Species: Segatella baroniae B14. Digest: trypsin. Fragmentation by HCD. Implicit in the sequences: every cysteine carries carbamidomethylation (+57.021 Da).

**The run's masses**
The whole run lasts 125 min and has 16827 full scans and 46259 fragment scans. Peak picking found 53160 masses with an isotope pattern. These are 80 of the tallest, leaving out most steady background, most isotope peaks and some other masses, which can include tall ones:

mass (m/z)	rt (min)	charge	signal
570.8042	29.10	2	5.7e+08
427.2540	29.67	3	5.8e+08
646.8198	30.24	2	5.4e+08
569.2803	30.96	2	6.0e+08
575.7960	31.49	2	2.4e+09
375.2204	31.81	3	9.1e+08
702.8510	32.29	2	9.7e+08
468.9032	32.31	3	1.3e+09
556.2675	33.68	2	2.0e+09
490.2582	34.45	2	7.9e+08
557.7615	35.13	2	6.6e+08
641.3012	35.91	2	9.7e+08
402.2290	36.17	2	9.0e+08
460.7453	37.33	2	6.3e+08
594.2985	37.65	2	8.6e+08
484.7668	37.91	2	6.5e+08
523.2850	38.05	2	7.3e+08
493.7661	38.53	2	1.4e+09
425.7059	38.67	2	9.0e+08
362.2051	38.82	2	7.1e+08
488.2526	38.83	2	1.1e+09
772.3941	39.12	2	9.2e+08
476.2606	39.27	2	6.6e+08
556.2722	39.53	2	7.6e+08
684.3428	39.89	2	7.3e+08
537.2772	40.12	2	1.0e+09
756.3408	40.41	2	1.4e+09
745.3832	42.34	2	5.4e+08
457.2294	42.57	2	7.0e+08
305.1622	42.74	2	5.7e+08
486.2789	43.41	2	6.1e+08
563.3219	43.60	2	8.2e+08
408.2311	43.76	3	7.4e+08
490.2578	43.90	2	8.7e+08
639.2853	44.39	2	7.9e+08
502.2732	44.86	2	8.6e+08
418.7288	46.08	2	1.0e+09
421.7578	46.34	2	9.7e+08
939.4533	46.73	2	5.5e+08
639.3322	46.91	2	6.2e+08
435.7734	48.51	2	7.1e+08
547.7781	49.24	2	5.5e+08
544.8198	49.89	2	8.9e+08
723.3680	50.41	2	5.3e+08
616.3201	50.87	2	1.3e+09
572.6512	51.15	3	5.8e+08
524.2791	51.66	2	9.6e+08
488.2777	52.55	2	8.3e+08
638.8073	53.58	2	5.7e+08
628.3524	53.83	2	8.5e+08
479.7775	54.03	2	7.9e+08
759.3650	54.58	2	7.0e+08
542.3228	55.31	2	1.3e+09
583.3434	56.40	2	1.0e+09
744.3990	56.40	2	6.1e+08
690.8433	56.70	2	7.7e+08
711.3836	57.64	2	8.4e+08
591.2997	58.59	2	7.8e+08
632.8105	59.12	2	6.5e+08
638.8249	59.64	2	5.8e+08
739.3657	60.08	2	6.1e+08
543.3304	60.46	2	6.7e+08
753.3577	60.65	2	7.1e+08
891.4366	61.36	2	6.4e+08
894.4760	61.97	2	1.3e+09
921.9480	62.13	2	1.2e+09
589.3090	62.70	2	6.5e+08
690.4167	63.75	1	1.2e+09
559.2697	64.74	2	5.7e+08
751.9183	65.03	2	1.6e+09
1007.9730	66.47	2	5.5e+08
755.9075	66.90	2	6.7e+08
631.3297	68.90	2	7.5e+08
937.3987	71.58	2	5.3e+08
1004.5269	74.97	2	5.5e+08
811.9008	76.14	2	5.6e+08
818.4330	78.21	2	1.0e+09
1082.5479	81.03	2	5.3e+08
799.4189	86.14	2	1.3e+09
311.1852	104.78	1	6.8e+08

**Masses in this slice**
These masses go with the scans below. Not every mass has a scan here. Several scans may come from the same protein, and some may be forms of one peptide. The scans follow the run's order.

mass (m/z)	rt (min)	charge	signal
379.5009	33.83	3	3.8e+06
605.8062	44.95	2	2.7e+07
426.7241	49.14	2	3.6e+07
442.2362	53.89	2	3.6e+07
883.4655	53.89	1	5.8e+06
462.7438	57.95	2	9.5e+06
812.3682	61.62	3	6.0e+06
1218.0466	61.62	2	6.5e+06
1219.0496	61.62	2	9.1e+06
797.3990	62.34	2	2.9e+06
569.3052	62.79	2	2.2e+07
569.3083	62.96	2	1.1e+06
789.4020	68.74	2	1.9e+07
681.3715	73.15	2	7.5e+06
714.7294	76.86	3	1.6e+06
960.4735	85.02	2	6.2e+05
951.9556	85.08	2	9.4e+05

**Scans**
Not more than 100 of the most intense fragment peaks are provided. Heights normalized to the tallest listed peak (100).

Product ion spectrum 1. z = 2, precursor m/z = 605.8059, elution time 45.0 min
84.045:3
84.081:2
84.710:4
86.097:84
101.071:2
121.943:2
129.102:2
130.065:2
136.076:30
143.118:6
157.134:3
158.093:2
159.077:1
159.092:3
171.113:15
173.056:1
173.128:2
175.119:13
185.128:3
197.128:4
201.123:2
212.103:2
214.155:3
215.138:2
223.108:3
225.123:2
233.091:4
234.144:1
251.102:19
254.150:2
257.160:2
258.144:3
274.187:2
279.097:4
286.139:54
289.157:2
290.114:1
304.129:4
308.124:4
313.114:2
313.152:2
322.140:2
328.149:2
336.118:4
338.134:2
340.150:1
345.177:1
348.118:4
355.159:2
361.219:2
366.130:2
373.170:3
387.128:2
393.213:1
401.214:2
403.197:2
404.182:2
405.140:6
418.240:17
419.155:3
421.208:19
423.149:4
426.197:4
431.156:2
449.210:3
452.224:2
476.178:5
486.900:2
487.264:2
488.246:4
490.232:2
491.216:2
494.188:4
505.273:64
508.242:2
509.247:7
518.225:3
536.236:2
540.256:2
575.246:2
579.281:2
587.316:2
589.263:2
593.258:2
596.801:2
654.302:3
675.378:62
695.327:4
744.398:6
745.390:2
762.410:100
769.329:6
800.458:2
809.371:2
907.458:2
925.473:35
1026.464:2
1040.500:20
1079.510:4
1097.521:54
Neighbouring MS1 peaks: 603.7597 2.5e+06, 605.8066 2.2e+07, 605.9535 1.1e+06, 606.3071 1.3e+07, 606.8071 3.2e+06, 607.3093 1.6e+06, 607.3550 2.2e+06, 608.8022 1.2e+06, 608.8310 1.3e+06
Identified fragments:
175.12  y1 +R
274.19  y2 +V
361.22  y3 +S
418.24  y4 +G
505.27  y5 +S
675.38  y7 +AV
762.41  y8 +S
925.47  y9 +Y
1040.50  y10 +D
1097.52  y11 +G
171.11  b2 +IG
286.14  b3 +D
536.24  b5 +YS
158.09  y1-NH3
257.16  y2-NH3
401.21  y4-NH3
487.26  y5-H2O
488.25  y5-NH3
587.32  y6-NH3
744.40  y8-H2O
745.39  y8-NH3
907.46  y9-H2O
1079.51  y11-H2O
540.26  y11-H2O(2+)
518.23  b5-H2O
589.26  b6-H2O
143.12  a2
258.14  a3
508.24  a5
596.80  precursor-H2O(2+)
159.08  internal-SA
173.06  internal-GD
223.11  internal-YS-CO
233.09  internal-YS-H2O
251.10  internal-YS
279.10  internal-DY
304.13  internal-YSA-H2O
322.14  internal-YSA
336.12  internal-GDY
345.18  internal-SAVS
348.12  internal-DYS-H2O
366.13  internal-DYS
421.21  internal-YSAV
423.15  internal-GDYS
86.10  Imm-L/I
136.08  Imm-Y
Plausible peptides:
#1 IGDYSAVSGSVR (0.99)

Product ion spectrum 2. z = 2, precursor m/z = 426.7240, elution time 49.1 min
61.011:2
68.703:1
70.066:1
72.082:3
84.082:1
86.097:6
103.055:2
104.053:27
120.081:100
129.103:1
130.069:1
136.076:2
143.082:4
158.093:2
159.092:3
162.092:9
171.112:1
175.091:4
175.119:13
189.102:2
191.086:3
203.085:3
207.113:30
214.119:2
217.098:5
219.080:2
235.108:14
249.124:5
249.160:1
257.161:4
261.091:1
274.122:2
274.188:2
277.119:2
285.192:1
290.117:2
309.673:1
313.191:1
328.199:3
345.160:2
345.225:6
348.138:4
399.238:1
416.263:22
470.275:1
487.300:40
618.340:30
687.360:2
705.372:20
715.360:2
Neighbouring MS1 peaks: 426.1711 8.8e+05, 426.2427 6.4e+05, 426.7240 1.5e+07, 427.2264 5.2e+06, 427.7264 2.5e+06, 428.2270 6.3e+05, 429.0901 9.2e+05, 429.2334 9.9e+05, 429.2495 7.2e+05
Identified fragments:
175.12  y1 +R
274.19  y2 +V
345.23  y3 +A
416.26  y4 +A
487.30  y5 +A
618.34  y6 +M
309.67  y6(2+)
705.37  y7 +S
235.11  b2 +FS
158.09  y1-NH3
257.16  y2-NH3
328.20  y3-NH3
399.24  y4-NH3
470.28  y5-NH3
687.36  y7-H2O
217.10  b2-H2O
348.14  b3-H2O
207.11  a2
143.08  internal-AA
171.11  internal-AV
175.09  internal-MA-CO
191.09  internal-SM-CO
203.09  internal-MA
214.12  internal-AAA
219.08  internal-SM
274.12  internal-MAA
290.12  internal-SMA
345.16  internal-MAAA
72.08  Imm-V
104.05  Imm-M
120.08  Imm-F
Plausible peptides:
#1 FSMAAAVR (0.99)

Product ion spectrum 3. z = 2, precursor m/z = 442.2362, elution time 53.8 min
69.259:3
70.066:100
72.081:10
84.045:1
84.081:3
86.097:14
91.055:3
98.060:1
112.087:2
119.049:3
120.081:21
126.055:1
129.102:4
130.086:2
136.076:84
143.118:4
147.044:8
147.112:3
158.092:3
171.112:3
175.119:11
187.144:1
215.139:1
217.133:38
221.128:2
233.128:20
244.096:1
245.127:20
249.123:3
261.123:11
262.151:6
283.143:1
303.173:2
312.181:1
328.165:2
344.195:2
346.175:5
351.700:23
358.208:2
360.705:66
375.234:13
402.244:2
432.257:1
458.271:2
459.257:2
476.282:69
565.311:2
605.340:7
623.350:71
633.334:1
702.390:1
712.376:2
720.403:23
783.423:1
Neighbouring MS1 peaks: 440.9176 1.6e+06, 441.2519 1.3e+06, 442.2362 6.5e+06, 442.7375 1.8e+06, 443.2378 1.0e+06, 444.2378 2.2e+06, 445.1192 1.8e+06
Identified fragments:
175.12  y1 +R
262.15  y2 +S
375.23  y3 +I
476.28  y4 +T
623.35  y5 +F
312.18  y5(2+)
720.40  y6 +P
360.71  y6(2+)
261.12  b2 +YP
158.09  y1-NH3
245.13  y2-NH3
358.21  y3-NH3
458.27  y4-H2O
459.26  y4-NH3
605.34  y5-H2O
303.17  y5-H2O(2+)
702.39  y6-H2O
351.70  y6-H2O(2+)
233.13  a2
187.14  internal-TI-CO
215.14  internal-TI
221.13  internal-FT-CO
249.12  internal-FT
328.17  internal-PFT-H2O
346.18  internal-PFT
70.07  Imm-P
86.10  Imm-L/I
112.09  Imm-R-NH3
120.08  Imm-F
136.08  Imm-Y
Plausible peptides:
#1 YPFTISR (0.99)

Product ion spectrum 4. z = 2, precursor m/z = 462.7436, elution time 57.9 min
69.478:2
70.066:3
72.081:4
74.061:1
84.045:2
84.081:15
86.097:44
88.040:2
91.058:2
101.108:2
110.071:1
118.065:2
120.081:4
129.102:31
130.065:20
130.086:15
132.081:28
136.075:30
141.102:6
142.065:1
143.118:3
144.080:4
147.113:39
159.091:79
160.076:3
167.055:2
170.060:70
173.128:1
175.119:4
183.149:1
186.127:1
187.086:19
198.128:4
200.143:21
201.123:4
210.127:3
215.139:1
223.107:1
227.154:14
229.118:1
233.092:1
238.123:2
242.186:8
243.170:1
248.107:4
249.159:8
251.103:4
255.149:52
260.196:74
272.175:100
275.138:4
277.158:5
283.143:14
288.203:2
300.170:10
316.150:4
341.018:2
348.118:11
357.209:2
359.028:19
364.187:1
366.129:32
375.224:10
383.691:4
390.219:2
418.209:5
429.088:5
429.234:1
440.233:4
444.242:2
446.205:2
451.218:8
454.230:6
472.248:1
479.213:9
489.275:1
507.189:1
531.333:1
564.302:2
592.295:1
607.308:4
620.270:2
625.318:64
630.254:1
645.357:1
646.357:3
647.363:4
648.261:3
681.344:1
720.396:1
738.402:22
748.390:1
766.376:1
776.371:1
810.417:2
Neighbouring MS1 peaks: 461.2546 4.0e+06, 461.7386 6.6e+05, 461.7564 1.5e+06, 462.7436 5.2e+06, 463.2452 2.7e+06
Identified fragments:
147.11  y1 +K
260.20  y2 +L
375.22  y3 +D
625.32  y5 +YS
738.40  y6 +I
300.17  b2 +WI
129.10  y1-H2O
130.09  y1-NH3
242.19  y2-H2O
243.17  y2-NH3
357.21  y3-H2O
444.24  y4-H2O
607.31  y5-H2O
720.40  y6-H2O
272.18  a2
454.23  precursor-NH3(2+)
201.12  internal-DL-CO
223.11  internal-YS-CO
229.12  internal-DL
233.09  internal-YS-H2O
251.10  internal-YS
316.15  internal-SDL
348.12  internal-YSD-H2O
364.19  internal-IYS
366.13  internal-YSD
479.21  internal-IYSD
84.08  Imm-K-NH3
86.10  Imm-L/I
88.04  Imm-D
101.11  Imm-K
136.08  Imm-Y
159.09  Imm-W
Plausible peptides:
#1 WIYSDLK (0.99)

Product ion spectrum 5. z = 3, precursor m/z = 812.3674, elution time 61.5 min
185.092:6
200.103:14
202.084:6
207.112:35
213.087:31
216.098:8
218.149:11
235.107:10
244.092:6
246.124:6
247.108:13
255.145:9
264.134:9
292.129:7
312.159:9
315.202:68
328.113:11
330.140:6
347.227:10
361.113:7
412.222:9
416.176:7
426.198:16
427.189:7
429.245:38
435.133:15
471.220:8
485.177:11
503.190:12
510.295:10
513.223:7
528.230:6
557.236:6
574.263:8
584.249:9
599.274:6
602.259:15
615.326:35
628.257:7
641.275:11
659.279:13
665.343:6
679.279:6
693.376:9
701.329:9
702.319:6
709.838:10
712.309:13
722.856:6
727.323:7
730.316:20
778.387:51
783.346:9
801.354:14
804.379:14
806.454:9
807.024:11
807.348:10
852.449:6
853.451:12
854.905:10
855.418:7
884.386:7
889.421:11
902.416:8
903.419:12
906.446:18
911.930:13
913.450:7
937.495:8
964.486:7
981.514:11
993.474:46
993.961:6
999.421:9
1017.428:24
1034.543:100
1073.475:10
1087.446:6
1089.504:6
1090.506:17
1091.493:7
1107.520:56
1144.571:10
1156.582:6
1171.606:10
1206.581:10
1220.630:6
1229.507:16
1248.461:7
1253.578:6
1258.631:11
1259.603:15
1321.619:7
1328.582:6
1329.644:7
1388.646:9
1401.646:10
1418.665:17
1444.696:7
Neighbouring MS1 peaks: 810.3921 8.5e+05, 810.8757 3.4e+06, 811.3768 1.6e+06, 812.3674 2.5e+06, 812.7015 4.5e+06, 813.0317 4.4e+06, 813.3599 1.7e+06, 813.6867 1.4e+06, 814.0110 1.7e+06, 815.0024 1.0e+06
Identified fragments:
218.15  y2 +AK
315.20  y3 +P
429.25  y4 +N
615.33  y5 +W
778.39  y6 +Y
906.45  y7 +Q
993.47  y8 +S
1107.52  y9 +N
1206.58  y10 +V
1321.62  y11 +D
1418.67  y12 +P
709.84  y12(2+)
200.10  b3 +AAG
503.19  b6 +MGD
602.26  b7 +V
659.28  b8 +G
730.32  b9 +A
801.35  b10 +A
1017.43  b12 +TD
1229.51  b14 +PD
1328.58  b15 +V
412.22  y4-NH3
889.42  y7-NH3
1089.50  y9-H2O
1401.65  y12-NH3
701.33  y12-NH3(2+)
485.18  b6-H2O
584.25  b7-H2O
641.28  b8-H2O
712.31  b9-H2O
783.35  b10-H2O
884.39  b11-H2O
999.42  b12-H2O
574.26  a7
702.32  a9
185.09  internal-DP-CO
213.09  internal-DP
216.10  internal-SQ
328.11  internal-DPD
330.14  internal-NSQ
416.18  internal-DVNS
426.20  internal-PDVN
Plausible peptides:
#1 AAGMGDVGAATDPDVNSQYWNPAK (0.99)
Probable co-eluting peptide: QYCYNTYDASHPMLNGLYAR (3+), giving b2 292.13, y7 806.45, y8 937.50, y9 1034.54, y10 1171.61, y11 1258.63, y13 1444.70

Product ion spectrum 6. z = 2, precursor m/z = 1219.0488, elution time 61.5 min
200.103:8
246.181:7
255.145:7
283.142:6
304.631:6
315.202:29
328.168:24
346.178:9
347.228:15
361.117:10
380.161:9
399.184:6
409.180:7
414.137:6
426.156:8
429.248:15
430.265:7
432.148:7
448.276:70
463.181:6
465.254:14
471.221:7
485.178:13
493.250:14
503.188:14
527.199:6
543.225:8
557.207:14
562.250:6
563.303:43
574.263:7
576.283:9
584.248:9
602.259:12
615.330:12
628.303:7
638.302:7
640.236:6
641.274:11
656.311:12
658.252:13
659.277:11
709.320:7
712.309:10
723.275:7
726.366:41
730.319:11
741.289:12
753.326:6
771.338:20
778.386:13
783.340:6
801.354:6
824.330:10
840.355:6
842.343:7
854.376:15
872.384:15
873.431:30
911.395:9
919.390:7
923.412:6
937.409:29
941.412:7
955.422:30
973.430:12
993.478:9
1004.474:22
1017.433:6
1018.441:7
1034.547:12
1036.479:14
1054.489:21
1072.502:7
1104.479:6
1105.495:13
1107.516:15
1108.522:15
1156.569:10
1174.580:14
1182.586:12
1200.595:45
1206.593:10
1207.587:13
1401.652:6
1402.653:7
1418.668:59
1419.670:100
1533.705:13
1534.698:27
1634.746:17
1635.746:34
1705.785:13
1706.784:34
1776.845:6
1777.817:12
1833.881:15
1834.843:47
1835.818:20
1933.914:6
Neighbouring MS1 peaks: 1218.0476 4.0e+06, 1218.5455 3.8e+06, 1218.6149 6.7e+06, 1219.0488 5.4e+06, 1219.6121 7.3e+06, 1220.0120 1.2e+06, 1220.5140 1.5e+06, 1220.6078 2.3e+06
Identified fragments:
315.20  y3 +PAK
429.25  y4 +N
615.33  y5 +W
778.39  y6 +Y
993.48  y8 +SQ
1107.52  y9 +N
1206.59  y10 +V
1418.67  y12 +PD
1533.71  y13 +D
1634.75  y14 +T
1705.79  y15 +A
1776.85  y16 +A
200.10  b3 +AAG
503.19  b6 +MGD
602.26  b7 +V
659.28  b8 +G
730.32  b9 +A
801.35  b10 +A
1017.43  b12 +TD
1401.65  y12-NH3
485.18  b6-H2O
584.25  b7-H2O
641.27  b8-H2O
712.31  b9-H2O
783.34  b10-H2O
574.26  a7
283.14  internal-NPA
361.12  internal-GMGD
1018.44  b12 isotope
1108.52  y9 isotope
1207.59  y10 isotope
1402.65  y12-NH3 isotope
1419.67  y12 isotope
1534.70  y13 isotope
1635.75  y14 isotope
1706.78  y15 isotope
Plausible peptides:
#1 AAGMGDVGAATDPDVNSQYWNPAK at M+2 (0.95)
#2 AAGMGDVGAATDPDVN(deam)SQYWNPAK at M+1 (0.05)
Either deamidation, or the instrument picked a heavier isotope.

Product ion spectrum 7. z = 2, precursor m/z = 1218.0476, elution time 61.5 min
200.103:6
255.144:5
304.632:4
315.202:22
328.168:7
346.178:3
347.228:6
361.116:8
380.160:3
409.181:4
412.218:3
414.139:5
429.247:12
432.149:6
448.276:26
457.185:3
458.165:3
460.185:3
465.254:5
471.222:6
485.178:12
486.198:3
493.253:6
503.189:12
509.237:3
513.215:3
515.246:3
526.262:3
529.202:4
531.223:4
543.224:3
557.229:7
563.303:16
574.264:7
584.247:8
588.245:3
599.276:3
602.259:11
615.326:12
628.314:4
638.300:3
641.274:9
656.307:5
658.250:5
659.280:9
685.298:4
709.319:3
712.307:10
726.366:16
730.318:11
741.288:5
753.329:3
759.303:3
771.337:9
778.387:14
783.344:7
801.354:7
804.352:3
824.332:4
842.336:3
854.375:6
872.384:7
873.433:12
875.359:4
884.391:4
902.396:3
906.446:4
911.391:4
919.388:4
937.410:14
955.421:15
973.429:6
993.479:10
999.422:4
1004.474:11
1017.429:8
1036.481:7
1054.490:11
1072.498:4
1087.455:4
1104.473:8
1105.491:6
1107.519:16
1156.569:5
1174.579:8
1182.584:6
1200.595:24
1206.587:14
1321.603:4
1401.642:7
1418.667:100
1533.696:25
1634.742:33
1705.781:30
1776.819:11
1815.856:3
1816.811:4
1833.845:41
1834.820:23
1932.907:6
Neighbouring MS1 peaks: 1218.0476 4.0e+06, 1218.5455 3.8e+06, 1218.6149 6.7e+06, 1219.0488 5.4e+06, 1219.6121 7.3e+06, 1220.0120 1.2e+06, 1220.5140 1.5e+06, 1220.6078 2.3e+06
Same neutral mass as scan 5, in a different charge state and at about the same time. Recurring here: scan 5's y4, y5, y6, y7, y8, y9, y10 and y12.
Identified fragments:
315.20  y3 +PAK
429.25  y4 +N
615.33  y5 +W
778.39  y6 +Y
906.45  y7 +Q
993.48  y8 +S
1107.52  y9 +N
1206.59  y10 +V
1418.67  y12 +PD
1533.70  y13 +D
1634.74  y14 +T
1705.78  y15 +A
1776.82  y16 +A
1833.85  y17 +G
1932.91  y18 +V
200.10  b3 +AAG
503.19  b6 +MGD
602.26  b7 +V
659.28  b8 +G
730.32  b9 +A
801.35  b10 +A
902.40  b11 +T
1017.43  b12 +D
412.22  y4-NH3
1401.64  y12-NH3
1816.81  y17-NH3
485.18  b6-H2O
584.25  b7-H2O
641.27  b8-H2O
712.31  b9-H2O
783.34  b10-H2O
884.39  b11-H2O
999.42  b12-H2O
574.26  a7
361.12  internal-GMGD
Plausible peptides:
#1 AAGMGDVGAATDPDVNSQYWNPAK (0.99)

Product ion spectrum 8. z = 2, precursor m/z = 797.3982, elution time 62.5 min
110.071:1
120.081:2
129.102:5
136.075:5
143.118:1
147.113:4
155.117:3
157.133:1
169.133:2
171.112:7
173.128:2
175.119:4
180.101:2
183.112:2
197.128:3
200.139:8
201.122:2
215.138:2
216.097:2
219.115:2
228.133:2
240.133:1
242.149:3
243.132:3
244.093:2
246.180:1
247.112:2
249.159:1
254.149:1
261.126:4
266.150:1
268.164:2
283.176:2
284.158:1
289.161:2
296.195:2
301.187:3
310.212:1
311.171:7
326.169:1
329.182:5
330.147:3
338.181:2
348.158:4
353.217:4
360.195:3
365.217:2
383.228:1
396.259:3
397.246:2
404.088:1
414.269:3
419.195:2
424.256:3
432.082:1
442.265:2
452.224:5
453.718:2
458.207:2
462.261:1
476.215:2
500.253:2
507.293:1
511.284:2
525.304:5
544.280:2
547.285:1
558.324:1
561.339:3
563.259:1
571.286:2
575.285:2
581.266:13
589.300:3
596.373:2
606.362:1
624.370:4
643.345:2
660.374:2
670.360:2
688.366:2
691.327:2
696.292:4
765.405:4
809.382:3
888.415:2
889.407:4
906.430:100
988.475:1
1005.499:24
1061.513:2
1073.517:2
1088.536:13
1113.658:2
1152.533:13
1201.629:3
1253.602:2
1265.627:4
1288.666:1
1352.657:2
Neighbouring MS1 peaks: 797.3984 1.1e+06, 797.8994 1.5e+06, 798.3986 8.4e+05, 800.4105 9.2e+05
Identified fragments:
175.12  y1 +R
289.16  y2 +N
452.22  y3 +Y
581.27  y4 +E
696.29  y5 +D
809.38  y6 +I
906.43  y7 +P
453.72  y7(2+)
1005.50  y8 +V
1152.53  y9 +M(ox)
1265.63  y10 +L
1352.66  y11 +S
171.11  b2 +LG
242.15  b3 +A
329.18  b4 +S
442.27  b5 +L
589.30  b6 +M(ox)
688.37  b7 +V
563.26  y4-H2O
888.42  y7-H2O
889.41  y7-NH3
988.48  y8-NH3
1088.54  y9-CH4SO
311.17  b4-H2O
424.26  b5-H2O
525.30  b6-CH4SO
571.29  b6-H2O
624.37  b7-CH4SO
670.36  b7-H2O
143.12  a2
301.19  a4
414.27  a5
660.37  a7
765.41  precursor-CH4SO(2+)
169.13  internal-VP-CO
173.13  internal-SL-CO
183.11  internal-SL-H2O
197.13  internal-VP
201.12  internal-SL
216.10  internal-GAS
219.12  internal-M(ox)V-CO
247.11  internal-M(ox)V
261.13  internal-LM(ox)
310.21  internal-VPI
326.17  internal-PID
330.15  internal-SLM(ox)-H2O
348.16  internal-SLM(ox)
360.20  internal-LM(ox)V
419.20  internal-ASLM(ox)
136.08  Imm-Y
Plausible peptides:
#1 LGASLM(ox)VPIDEYNR (0.99)

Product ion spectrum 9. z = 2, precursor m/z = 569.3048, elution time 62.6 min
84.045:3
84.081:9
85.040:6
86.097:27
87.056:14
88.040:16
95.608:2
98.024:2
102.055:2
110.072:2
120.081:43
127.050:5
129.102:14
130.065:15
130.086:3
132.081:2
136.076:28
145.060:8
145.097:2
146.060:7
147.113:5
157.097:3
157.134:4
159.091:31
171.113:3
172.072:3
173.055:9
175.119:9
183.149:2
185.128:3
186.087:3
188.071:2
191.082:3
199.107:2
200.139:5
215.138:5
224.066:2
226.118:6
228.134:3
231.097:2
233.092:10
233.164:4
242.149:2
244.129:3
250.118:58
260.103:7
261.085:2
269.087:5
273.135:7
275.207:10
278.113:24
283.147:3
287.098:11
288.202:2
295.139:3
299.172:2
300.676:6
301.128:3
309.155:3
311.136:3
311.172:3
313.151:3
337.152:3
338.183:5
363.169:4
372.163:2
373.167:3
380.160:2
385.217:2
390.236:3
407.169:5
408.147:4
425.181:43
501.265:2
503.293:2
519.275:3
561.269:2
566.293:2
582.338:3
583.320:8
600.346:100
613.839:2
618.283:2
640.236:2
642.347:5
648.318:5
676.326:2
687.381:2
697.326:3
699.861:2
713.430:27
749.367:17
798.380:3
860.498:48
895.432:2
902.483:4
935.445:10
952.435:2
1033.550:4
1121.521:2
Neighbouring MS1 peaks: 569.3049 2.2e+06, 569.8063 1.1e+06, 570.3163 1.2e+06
Identified fragments:
175.12  y1 +R
288.20  y2 +L
503.29  y4 +TN
600.35  y5 +P
300.68  y5(2+)
713.43  y6 +I
860.50  y7 +F
278.11  b2 +NY
425.18  b3 +F
385.22  y3-NH3
582.34  y5-H2O
583.32  y5-NH3
260.10  b2-H2O
261.09  b2-NH3
407.17  b3-H2O
87.06  a1
250.12  a2
171.11  internal-PT-CO
199.11  internal-PT
200.14  internal-NL-CO
228.13  internal-NL
295.14  internal-PTN-H2O
311.14  internal-YF
313.15  internal-PTN
86.10  Imm-L/I
120.08  Imm-F
136.08  Imm-Y
Plausible peptides:
#1 NYFIPTNLR (0.99)
Probable co-eluting peptide: DGNLANWWTEEDKK (3+), giving y1 147.11, b2 173.06, y2 275.21, b3 287.10, y3 390.24, y4 519.28, y5 648.32, y6 749.37, y7 935.45, y8 1121.52

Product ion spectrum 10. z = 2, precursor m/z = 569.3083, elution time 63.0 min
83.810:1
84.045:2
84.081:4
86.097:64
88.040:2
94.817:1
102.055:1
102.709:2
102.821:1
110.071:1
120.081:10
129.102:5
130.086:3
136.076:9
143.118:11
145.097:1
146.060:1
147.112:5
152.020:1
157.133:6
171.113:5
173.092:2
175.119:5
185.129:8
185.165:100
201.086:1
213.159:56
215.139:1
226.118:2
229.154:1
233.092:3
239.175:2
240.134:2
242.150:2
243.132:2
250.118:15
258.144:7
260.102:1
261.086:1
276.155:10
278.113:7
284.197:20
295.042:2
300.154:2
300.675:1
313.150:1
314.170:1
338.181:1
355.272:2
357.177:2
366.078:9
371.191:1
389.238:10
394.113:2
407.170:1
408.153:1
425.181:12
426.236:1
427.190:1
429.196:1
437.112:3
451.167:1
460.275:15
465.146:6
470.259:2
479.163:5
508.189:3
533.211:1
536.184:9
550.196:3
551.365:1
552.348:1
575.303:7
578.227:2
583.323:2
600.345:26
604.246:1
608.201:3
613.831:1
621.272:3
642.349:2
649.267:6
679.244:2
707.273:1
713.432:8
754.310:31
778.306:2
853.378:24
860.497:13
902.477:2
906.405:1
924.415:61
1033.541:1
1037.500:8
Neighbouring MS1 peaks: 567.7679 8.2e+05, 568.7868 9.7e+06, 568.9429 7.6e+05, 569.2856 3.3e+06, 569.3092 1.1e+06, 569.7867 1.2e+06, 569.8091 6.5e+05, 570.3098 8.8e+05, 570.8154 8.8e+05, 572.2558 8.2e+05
The same precursor as scan 9 and at about the same time. Shared peaks include scan 9's b2, b3, y1, y5, y5(2+), y6 and y7.
Identified fragments:
175.12  y1 +R
600.35  y5
300.68  y5(2+)
713.43  y6 +I
860.50  y7 +F
278.11  b2 +NY
425.18  b3 +F
583.32  y5-NH3
260.10  b2-H2O
261.09  b2-NH3
407.17  b3-H2O
408.15  b3-NH3
250.12  a2
313.15  internal-PTN
426.24  internal-IPTN
86.10  Imm-L/I
120.08  Imm-F
136.08  Imm-Y
Plausible peptides:
#1 NYFIPTNLR (0.95)

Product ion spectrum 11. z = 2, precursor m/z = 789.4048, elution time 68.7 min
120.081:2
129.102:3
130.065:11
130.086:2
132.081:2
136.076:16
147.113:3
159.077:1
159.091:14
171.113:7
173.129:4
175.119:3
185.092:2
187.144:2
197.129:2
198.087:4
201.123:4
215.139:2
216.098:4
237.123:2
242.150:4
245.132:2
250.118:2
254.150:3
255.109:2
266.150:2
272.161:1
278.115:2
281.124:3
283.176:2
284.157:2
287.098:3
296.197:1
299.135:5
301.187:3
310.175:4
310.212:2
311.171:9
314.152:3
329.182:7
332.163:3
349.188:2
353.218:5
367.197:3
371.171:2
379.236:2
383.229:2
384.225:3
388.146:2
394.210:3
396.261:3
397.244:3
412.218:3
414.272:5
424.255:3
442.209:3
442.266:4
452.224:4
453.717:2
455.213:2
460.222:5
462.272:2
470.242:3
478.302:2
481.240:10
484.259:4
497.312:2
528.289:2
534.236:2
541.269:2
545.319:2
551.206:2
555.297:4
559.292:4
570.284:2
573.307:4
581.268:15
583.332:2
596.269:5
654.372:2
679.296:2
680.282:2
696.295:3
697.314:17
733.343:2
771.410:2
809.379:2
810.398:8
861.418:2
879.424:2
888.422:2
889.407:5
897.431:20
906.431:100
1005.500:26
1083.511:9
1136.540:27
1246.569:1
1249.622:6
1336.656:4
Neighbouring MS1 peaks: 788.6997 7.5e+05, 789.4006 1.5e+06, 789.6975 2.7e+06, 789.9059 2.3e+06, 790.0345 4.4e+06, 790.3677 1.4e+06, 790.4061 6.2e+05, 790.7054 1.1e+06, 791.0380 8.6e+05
Relative to scan 8, the neutral mass is about 15.99 Da lighter. The peaks in common include scan 8's y1, y3, y4, y5, y6, y7, y7(2+) and y8. Shifted by that mass: scan 8's b6 to 573.31, y9 to 1136.54, y10 to 1249.62, y11 to 1336.66.
Identified fragments:
175.12  y1 +R
452.22  y3 +YN
581.27  y4 +E
696.30  y5 +D
809.38  y6 +I
906.43  y7 +P
453.72  y7(2+)
1005.50  y8 +V
1136.54  y9 +M
1249.62  y10 +L
1336.66  y11 +S
171.11  b2 +LG
242.15  b3 +A
329.18  b4 +S
442.27  b5 +L
573.31  b6 +M
888.42  y7-H2O
889.41  y7-NH3
311.17  b4-H2O
424.26  b5-H2O
555.30  b6-H2O
301.19  a4
414.27  a5
159.08  internal-AS
173.13  internal-SL-CO
197.13  internal-VP
201.12  internal-SL
245.13  internal-LM
250.12  internal-YN-CO
254.15  internal-ASL-H2O
272.16  internal-ASL
278.12  internal-YN
310.21  internal-VPI
314.15  internal-SLM-H2O
332.16  internal-SLM
455.21  internal-PIDE
136.08  Imm-Y
Plausible peptides:
#1 LGASLMVPIDEYNR (0.99)
Probable co-eluting peptide: GGTTLGTYGAQNYWSITDGNYK (3+), giving y1 147.11, b3 216.10, y2 310.18, y4 481.24, y5 596.27, y6 697.31, y7 810.40, b10 879.42, y8 897.43, y9 1083.51, y10 1246.57

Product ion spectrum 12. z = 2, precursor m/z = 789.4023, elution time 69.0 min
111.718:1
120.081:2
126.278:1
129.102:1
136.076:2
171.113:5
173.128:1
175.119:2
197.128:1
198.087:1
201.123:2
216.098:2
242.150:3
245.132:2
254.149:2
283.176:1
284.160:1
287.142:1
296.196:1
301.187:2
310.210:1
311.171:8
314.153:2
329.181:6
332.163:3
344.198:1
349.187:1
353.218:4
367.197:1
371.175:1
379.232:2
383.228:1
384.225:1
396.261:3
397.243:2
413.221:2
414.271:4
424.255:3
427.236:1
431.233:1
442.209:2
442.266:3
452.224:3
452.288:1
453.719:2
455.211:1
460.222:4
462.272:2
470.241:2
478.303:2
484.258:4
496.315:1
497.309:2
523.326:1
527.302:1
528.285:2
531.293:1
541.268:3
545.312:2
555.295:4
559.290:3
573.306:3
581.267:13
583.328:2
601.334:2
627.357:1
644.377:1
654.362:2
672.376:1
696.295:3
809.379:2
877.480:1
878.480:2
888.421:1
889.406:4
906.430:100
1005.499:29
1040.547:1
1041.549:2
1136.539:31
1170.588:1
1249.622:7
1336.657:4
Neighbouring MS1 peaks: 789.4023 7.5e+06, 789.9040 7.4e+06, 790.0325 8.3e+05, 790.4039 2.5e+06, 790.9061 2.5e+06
Same precursor as scan 11 and at about the same time. Shared peaks include that scan's y5, y6, y7, y7(2+), y8, y9, y10 and y11.
Identified fragments:
175.12  y1 +R
452.22  y3 +YN
581.27  y4 +E
696.30  y5 +D
809.38  y6 +I
906.43  y7 +P
453.72  y7(2+)
1005.50  y8 +V
1136.54  y9 +M
1249.62  y10 +L
1336.66  y11 +S
171.11  b2 +LG
242.15  b3 +A
329.18  b4 +S
442.27  b5 +L
573.31  b6 +M
672.38  b7 +V
888.42  y7-H2O
889.41  y7-NH3
311.17  b4-H2O
424.26  b5-H2O
555.30  b6-H2O
654.36  b7-H2O
301.19  a4
414.27  a5
545.31  a6
644.38  a7
173.13  internal-SL-CO
197.13  internal-VP
198.09  internal-GAS-H2O
201.12  internal-SL
216.10  internal-GAS
245.13  internal-LM
310.21  internal-VPI
314.15  internal-SLM-H2O
332.16  internal-SLM
344.20  internal-LMV
431.23  internal-SLMV
455.21  internal-PIDE
136.08  Imm-Y
Plausible peptides:
#1 LGASLMVPIDEYNR (0.99)

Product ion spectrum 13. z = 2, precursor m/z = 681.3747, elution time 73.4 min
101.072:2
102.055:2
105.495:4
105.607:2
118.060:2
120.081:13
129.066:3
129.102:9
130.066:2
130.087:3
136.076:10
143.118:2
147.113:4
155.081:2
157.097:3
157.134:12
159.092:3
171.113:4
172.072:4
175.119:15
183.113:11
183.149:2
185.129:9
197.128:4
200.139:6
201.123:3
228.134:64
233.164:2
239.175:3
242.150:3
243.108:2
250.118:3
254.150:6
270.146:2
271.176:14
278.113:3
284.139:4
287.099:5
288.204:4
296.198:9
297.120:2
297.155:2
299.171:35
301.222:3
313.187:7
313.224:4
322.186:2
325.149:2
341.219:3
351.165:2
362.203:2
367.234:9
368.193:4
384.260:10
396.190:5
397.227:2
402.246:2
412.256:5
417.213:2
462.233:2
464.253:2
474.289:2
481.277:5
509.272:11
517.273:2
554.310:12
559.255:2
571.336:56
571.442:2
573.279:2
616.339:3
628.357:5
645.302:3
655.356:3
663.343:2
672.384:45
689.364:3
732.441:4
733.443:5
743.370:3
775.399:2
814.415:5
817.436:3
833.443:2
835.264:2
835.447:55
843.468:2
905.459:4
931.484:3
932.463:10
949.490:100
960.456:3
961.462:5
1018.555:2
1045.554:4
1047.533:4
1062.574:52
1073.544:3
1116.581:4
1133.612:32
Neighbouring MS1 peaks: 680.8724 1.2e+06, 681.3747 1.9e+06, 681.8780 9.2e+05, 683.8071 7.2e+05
Identified fragments:
175.12  y1 +R
288.20  y2 +L
571.34  y4 +PW
672.38  y5 +T
835.45  y6 +Y
949.49  y7 +N
1062.57  y8 +L
1133.61  y9 +A
129.07  b2 +AG
228.13  b3 +V
299.17  b4 +A
412.26  b5 +L
689.36  b7 +NY
1073.54  b10 +TPW
271.18  y2-NH3
554.31  y4-NH3
655.36  y5-NH3
817.44  y6-H2O
931.48  y7-H2O
932.46  y7-NH3
1045.55  y8-NH3
1116.58  y9-NH3
509.27  b6-NH3
101.07  a2
200.14  a3
384.26  a5
129.10  internal-GV-CO
143.12  internal-VA-CO
157.10  internal-GV
157.13  internal-AL-CO
171.11  internal-VA
185.13  internal-AL
250.12  internal-NY-CO
278.11  internal-NY
284.14  internal-PW
341.22  internal-GVAL
397.23  internal-PWL
462.23  internal-ALNY
136.08  Imm-Y
159.09  Imm-W
Plausible peptides:
#1 AGVALNYTPWLR at M+1 (0.99)

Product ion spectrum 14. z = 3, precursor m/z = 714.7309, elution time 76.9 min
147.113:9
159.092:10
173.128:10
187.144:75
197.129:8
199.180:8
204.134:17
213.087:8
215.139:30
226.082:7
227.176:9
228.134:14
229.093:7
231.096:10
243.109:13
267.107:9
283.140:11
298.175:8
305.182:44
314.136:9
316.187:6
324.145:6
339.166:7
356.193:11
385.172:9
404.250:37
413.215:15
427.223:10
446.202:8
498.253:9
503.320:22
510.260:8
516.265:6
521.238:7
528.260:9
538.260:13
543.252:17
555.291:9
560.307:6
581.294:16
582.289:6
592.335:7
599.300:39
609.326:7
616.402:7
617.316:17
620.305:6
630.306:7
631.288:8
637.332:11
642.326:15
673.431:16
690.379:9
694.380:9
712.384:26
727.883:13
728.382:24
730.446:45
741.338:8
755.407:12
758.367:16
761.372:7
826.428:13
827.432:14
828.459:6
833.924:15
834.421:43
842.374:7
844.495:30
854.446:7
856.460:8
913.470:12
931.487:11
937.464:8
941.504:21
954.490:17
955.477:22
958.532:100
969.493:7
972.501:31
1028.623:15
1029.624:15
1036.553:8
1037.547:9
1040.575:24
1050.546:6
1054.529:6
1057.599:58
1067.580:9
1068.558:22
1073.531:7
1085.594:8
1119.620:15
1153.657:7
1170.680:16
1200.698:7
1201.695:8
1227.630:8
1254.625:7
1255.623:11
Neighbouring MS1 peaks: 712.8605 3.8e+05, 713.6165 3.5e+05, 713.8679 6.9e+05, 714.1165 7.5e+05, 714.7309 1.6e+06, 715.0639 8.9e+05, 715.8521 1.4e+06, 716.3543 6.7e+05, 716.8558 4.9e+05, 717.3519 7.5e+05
Identified fragments: -
Plausible peptides: not identified

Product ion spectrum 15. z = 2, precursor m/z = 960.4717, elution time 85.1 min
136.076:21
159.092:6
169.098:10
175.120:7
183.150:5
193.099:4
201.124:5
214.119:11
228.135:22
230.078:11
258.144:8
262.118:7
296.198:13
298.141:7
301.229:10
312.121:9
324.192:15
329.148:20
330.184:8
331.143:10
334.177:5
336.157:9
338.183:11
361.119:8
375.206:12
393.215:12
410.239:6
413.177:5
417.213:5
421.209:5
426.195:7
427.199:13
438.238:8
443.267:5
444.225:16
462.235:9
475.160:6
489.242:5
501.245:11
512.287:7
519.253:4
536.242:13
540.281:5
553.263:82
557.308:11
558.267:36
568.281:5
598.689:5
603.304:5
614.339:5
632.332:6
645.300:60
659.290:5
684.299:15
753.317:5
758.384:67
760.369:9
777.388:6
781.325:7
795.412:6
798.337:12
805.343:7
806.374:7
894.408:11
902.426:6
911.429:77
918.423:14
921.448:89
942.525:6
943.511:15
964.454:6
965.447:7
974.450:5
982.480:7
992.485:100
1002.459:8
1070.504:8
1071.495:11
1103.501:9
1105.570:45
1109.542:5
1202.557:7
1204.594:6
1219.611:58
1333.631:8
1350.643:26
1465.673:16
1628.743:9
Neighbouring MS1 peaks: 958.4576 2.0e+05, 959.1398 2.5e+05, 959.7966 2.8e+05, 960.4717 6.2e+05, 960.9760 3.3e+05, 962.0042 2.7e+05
Identified fragments:
175.12  y1 +R
338.18  y2 +Y
501.25  y3 +Y
558.27  y4 +G
645.30  y5 +S
758.38  y6 +L
921.45  y7 +Y
992.49  y8 +A
1105.57  y9 +L
1219.61  y10 +N
1350.64  y11 +M
1465.67  y12 +D
1333.63  y11-NH3
324.19  b3-NH3
438.24  b4-NH3
553.26  b5-NH3
684.30  b6-NH3
911.43  b8-NH3
201.12  internal-LS
214.12  internal-VN
228.14  internal-NL
230.08  internal-ND
258.14  internal-LSG
329.15  internal-VND
361.12  internal-NDM
421.21  internal-YLSG
462.24  internal-NLAY
475.16  internal-NDMN
136.08  Imm-Y
Plausible peptides:
#1 QLVNDMNLAYLSGYYR (0.98)

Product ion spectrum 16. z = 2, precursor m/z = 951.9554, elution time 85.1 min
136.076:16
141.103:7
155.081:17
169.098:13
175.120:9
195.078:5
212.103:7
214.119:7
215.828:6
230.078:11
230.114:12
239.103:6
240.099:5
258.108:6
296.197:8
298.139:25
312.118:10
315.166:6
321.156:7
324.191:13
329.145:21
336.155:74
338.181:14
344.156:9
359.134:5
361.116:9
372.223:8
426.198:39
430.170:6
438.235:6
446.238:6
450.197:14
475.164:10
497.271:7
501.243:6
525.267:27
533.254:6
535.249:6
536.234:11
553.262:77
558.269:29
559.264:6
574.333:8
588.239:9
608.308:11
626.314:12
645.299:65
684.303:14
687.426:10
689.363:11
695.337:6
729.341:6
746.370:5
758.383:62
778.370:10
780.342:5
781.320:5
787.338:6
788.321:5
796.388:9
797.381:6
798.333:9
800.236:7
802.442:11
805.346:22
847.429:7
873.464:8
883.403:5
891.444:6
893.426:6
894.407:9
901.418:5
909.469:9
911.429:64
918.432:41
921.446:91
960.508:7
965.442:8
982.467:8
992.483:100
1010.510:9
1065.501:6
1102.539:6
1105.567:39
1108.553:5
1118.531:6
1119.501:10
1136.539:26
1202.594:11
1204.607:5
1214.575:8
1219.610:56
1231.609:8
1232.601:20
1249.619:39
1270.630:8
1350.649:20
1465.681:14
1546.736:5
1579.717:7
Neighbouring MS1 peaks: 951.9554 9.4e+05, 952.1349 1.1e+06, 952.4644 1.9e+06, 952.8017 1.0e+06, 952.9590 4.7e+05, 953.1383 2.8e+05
Relative to scan 15, this peptide measures about 17.03 Da lighter. Shared peaks include scan 15's y5, y6, y7, y8, y9, y10, y11 and y12.
Identified fragments:
175.12  y1 +R
338.18  y2 +Y
501.24  y3 +Y
558.27  y4 +G
645.30  y5 +S
758.38  y6 +L
921.45  y7 +Y
992.48  y8 +A
1105.57  y9 +L
1219.61  y10 +N
1350.65  y11 +M
1465.68  y12 +D
1579.72  y13 +N
324.19  b3 +(pyro)-QLV
438.24  b4 +N
553.26  b5 +D
684.30  b6 +M
911.43  b8 +NL
982.47  b9 +A
321.16  y2-NH3
1202.59  y10-NH3
535.25  b5-H2O
536.23  b5-NH3
781.32  b7-NH3
893.43  b8-H2O
894.41  b8-NH3
965.44  b9-NH3
296.20  a3
525.27  a5
214.12  internal-VN
230.08  internal-ND
329.15  internal-VND
361.12  internal-NDM
475.16  internal-NDMN
136.08  Imm-Y
Plausible peptides:
#1 (pyro)-QLVNDMNLAYLSGYYR (0.99)

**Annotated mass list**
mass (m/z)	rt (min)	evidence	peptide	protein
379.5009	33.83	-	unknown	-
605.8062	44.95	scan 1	IGDYSAVSGSVR	Uncharacterized protein (D8DZY2)
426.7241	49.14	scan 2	FSMAAAVR	Uncharacterized protein (D8DZY2)
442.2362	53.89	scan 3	YPFTISR	Uncharacterized protein (D8DZY2)
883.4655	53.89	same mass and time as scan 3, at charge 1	YPFTISR	Uncharacterized protein (D8DZY2)
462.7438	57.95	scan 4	WIYSDLK	Uncharacterized protein (D8DZY2)
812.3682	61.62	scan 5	AAGMGDVGAATDPDVNSQYWNPAK	Uncharacterized protein (D8DZY2)
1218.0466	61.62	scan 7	AAGMGDVGAATDPDVNSQYWNPAK	Uncharacterized protein (D8DZY2)
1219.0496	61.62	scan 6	AAGMGDVGAATDPDVNSQYWNPAK at M+2	Uncharacterized protein (D8DZY2)
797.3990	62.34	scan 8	LGASLM(ox)VPIDEYNR	Uncharacterized protein (D8DZY2)
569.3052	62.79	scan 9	NYFIPTNLR	Uncharacterized protein (D8DZY2)
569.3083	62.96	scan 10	NYFIPTNLR	Uncharacterized protein (D8DZY2)
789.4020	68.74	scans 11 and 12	LGASLMVPIDEYNR	Uncharacterized protein (D8DZY2)
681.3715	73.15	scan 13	AGVALNYTPWLR at M+1	Uncharacterized protein (D8DZY2)
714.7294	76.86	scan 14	unknown	-
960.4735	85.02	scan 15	QLVNDMNLAYLSGYYR	Uncharacterized protein (D8DZY2)
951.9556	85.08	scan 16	(pyro)-QLVNDMNLAYLSGYYR	Uncharacterized protein (D8DZY2)

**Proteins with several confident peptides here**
- Scans 1, 2, 3, 4, 5, 6, 7, 8, 9, 10, 11, 12, 13, 15 and 16: 9 peptides of Uncharacterized protein (PBR_0479, D8DZY2, Segatella baroniae). These scans cover residues 48-118, 154-168 and 223-245 of its 388 residues.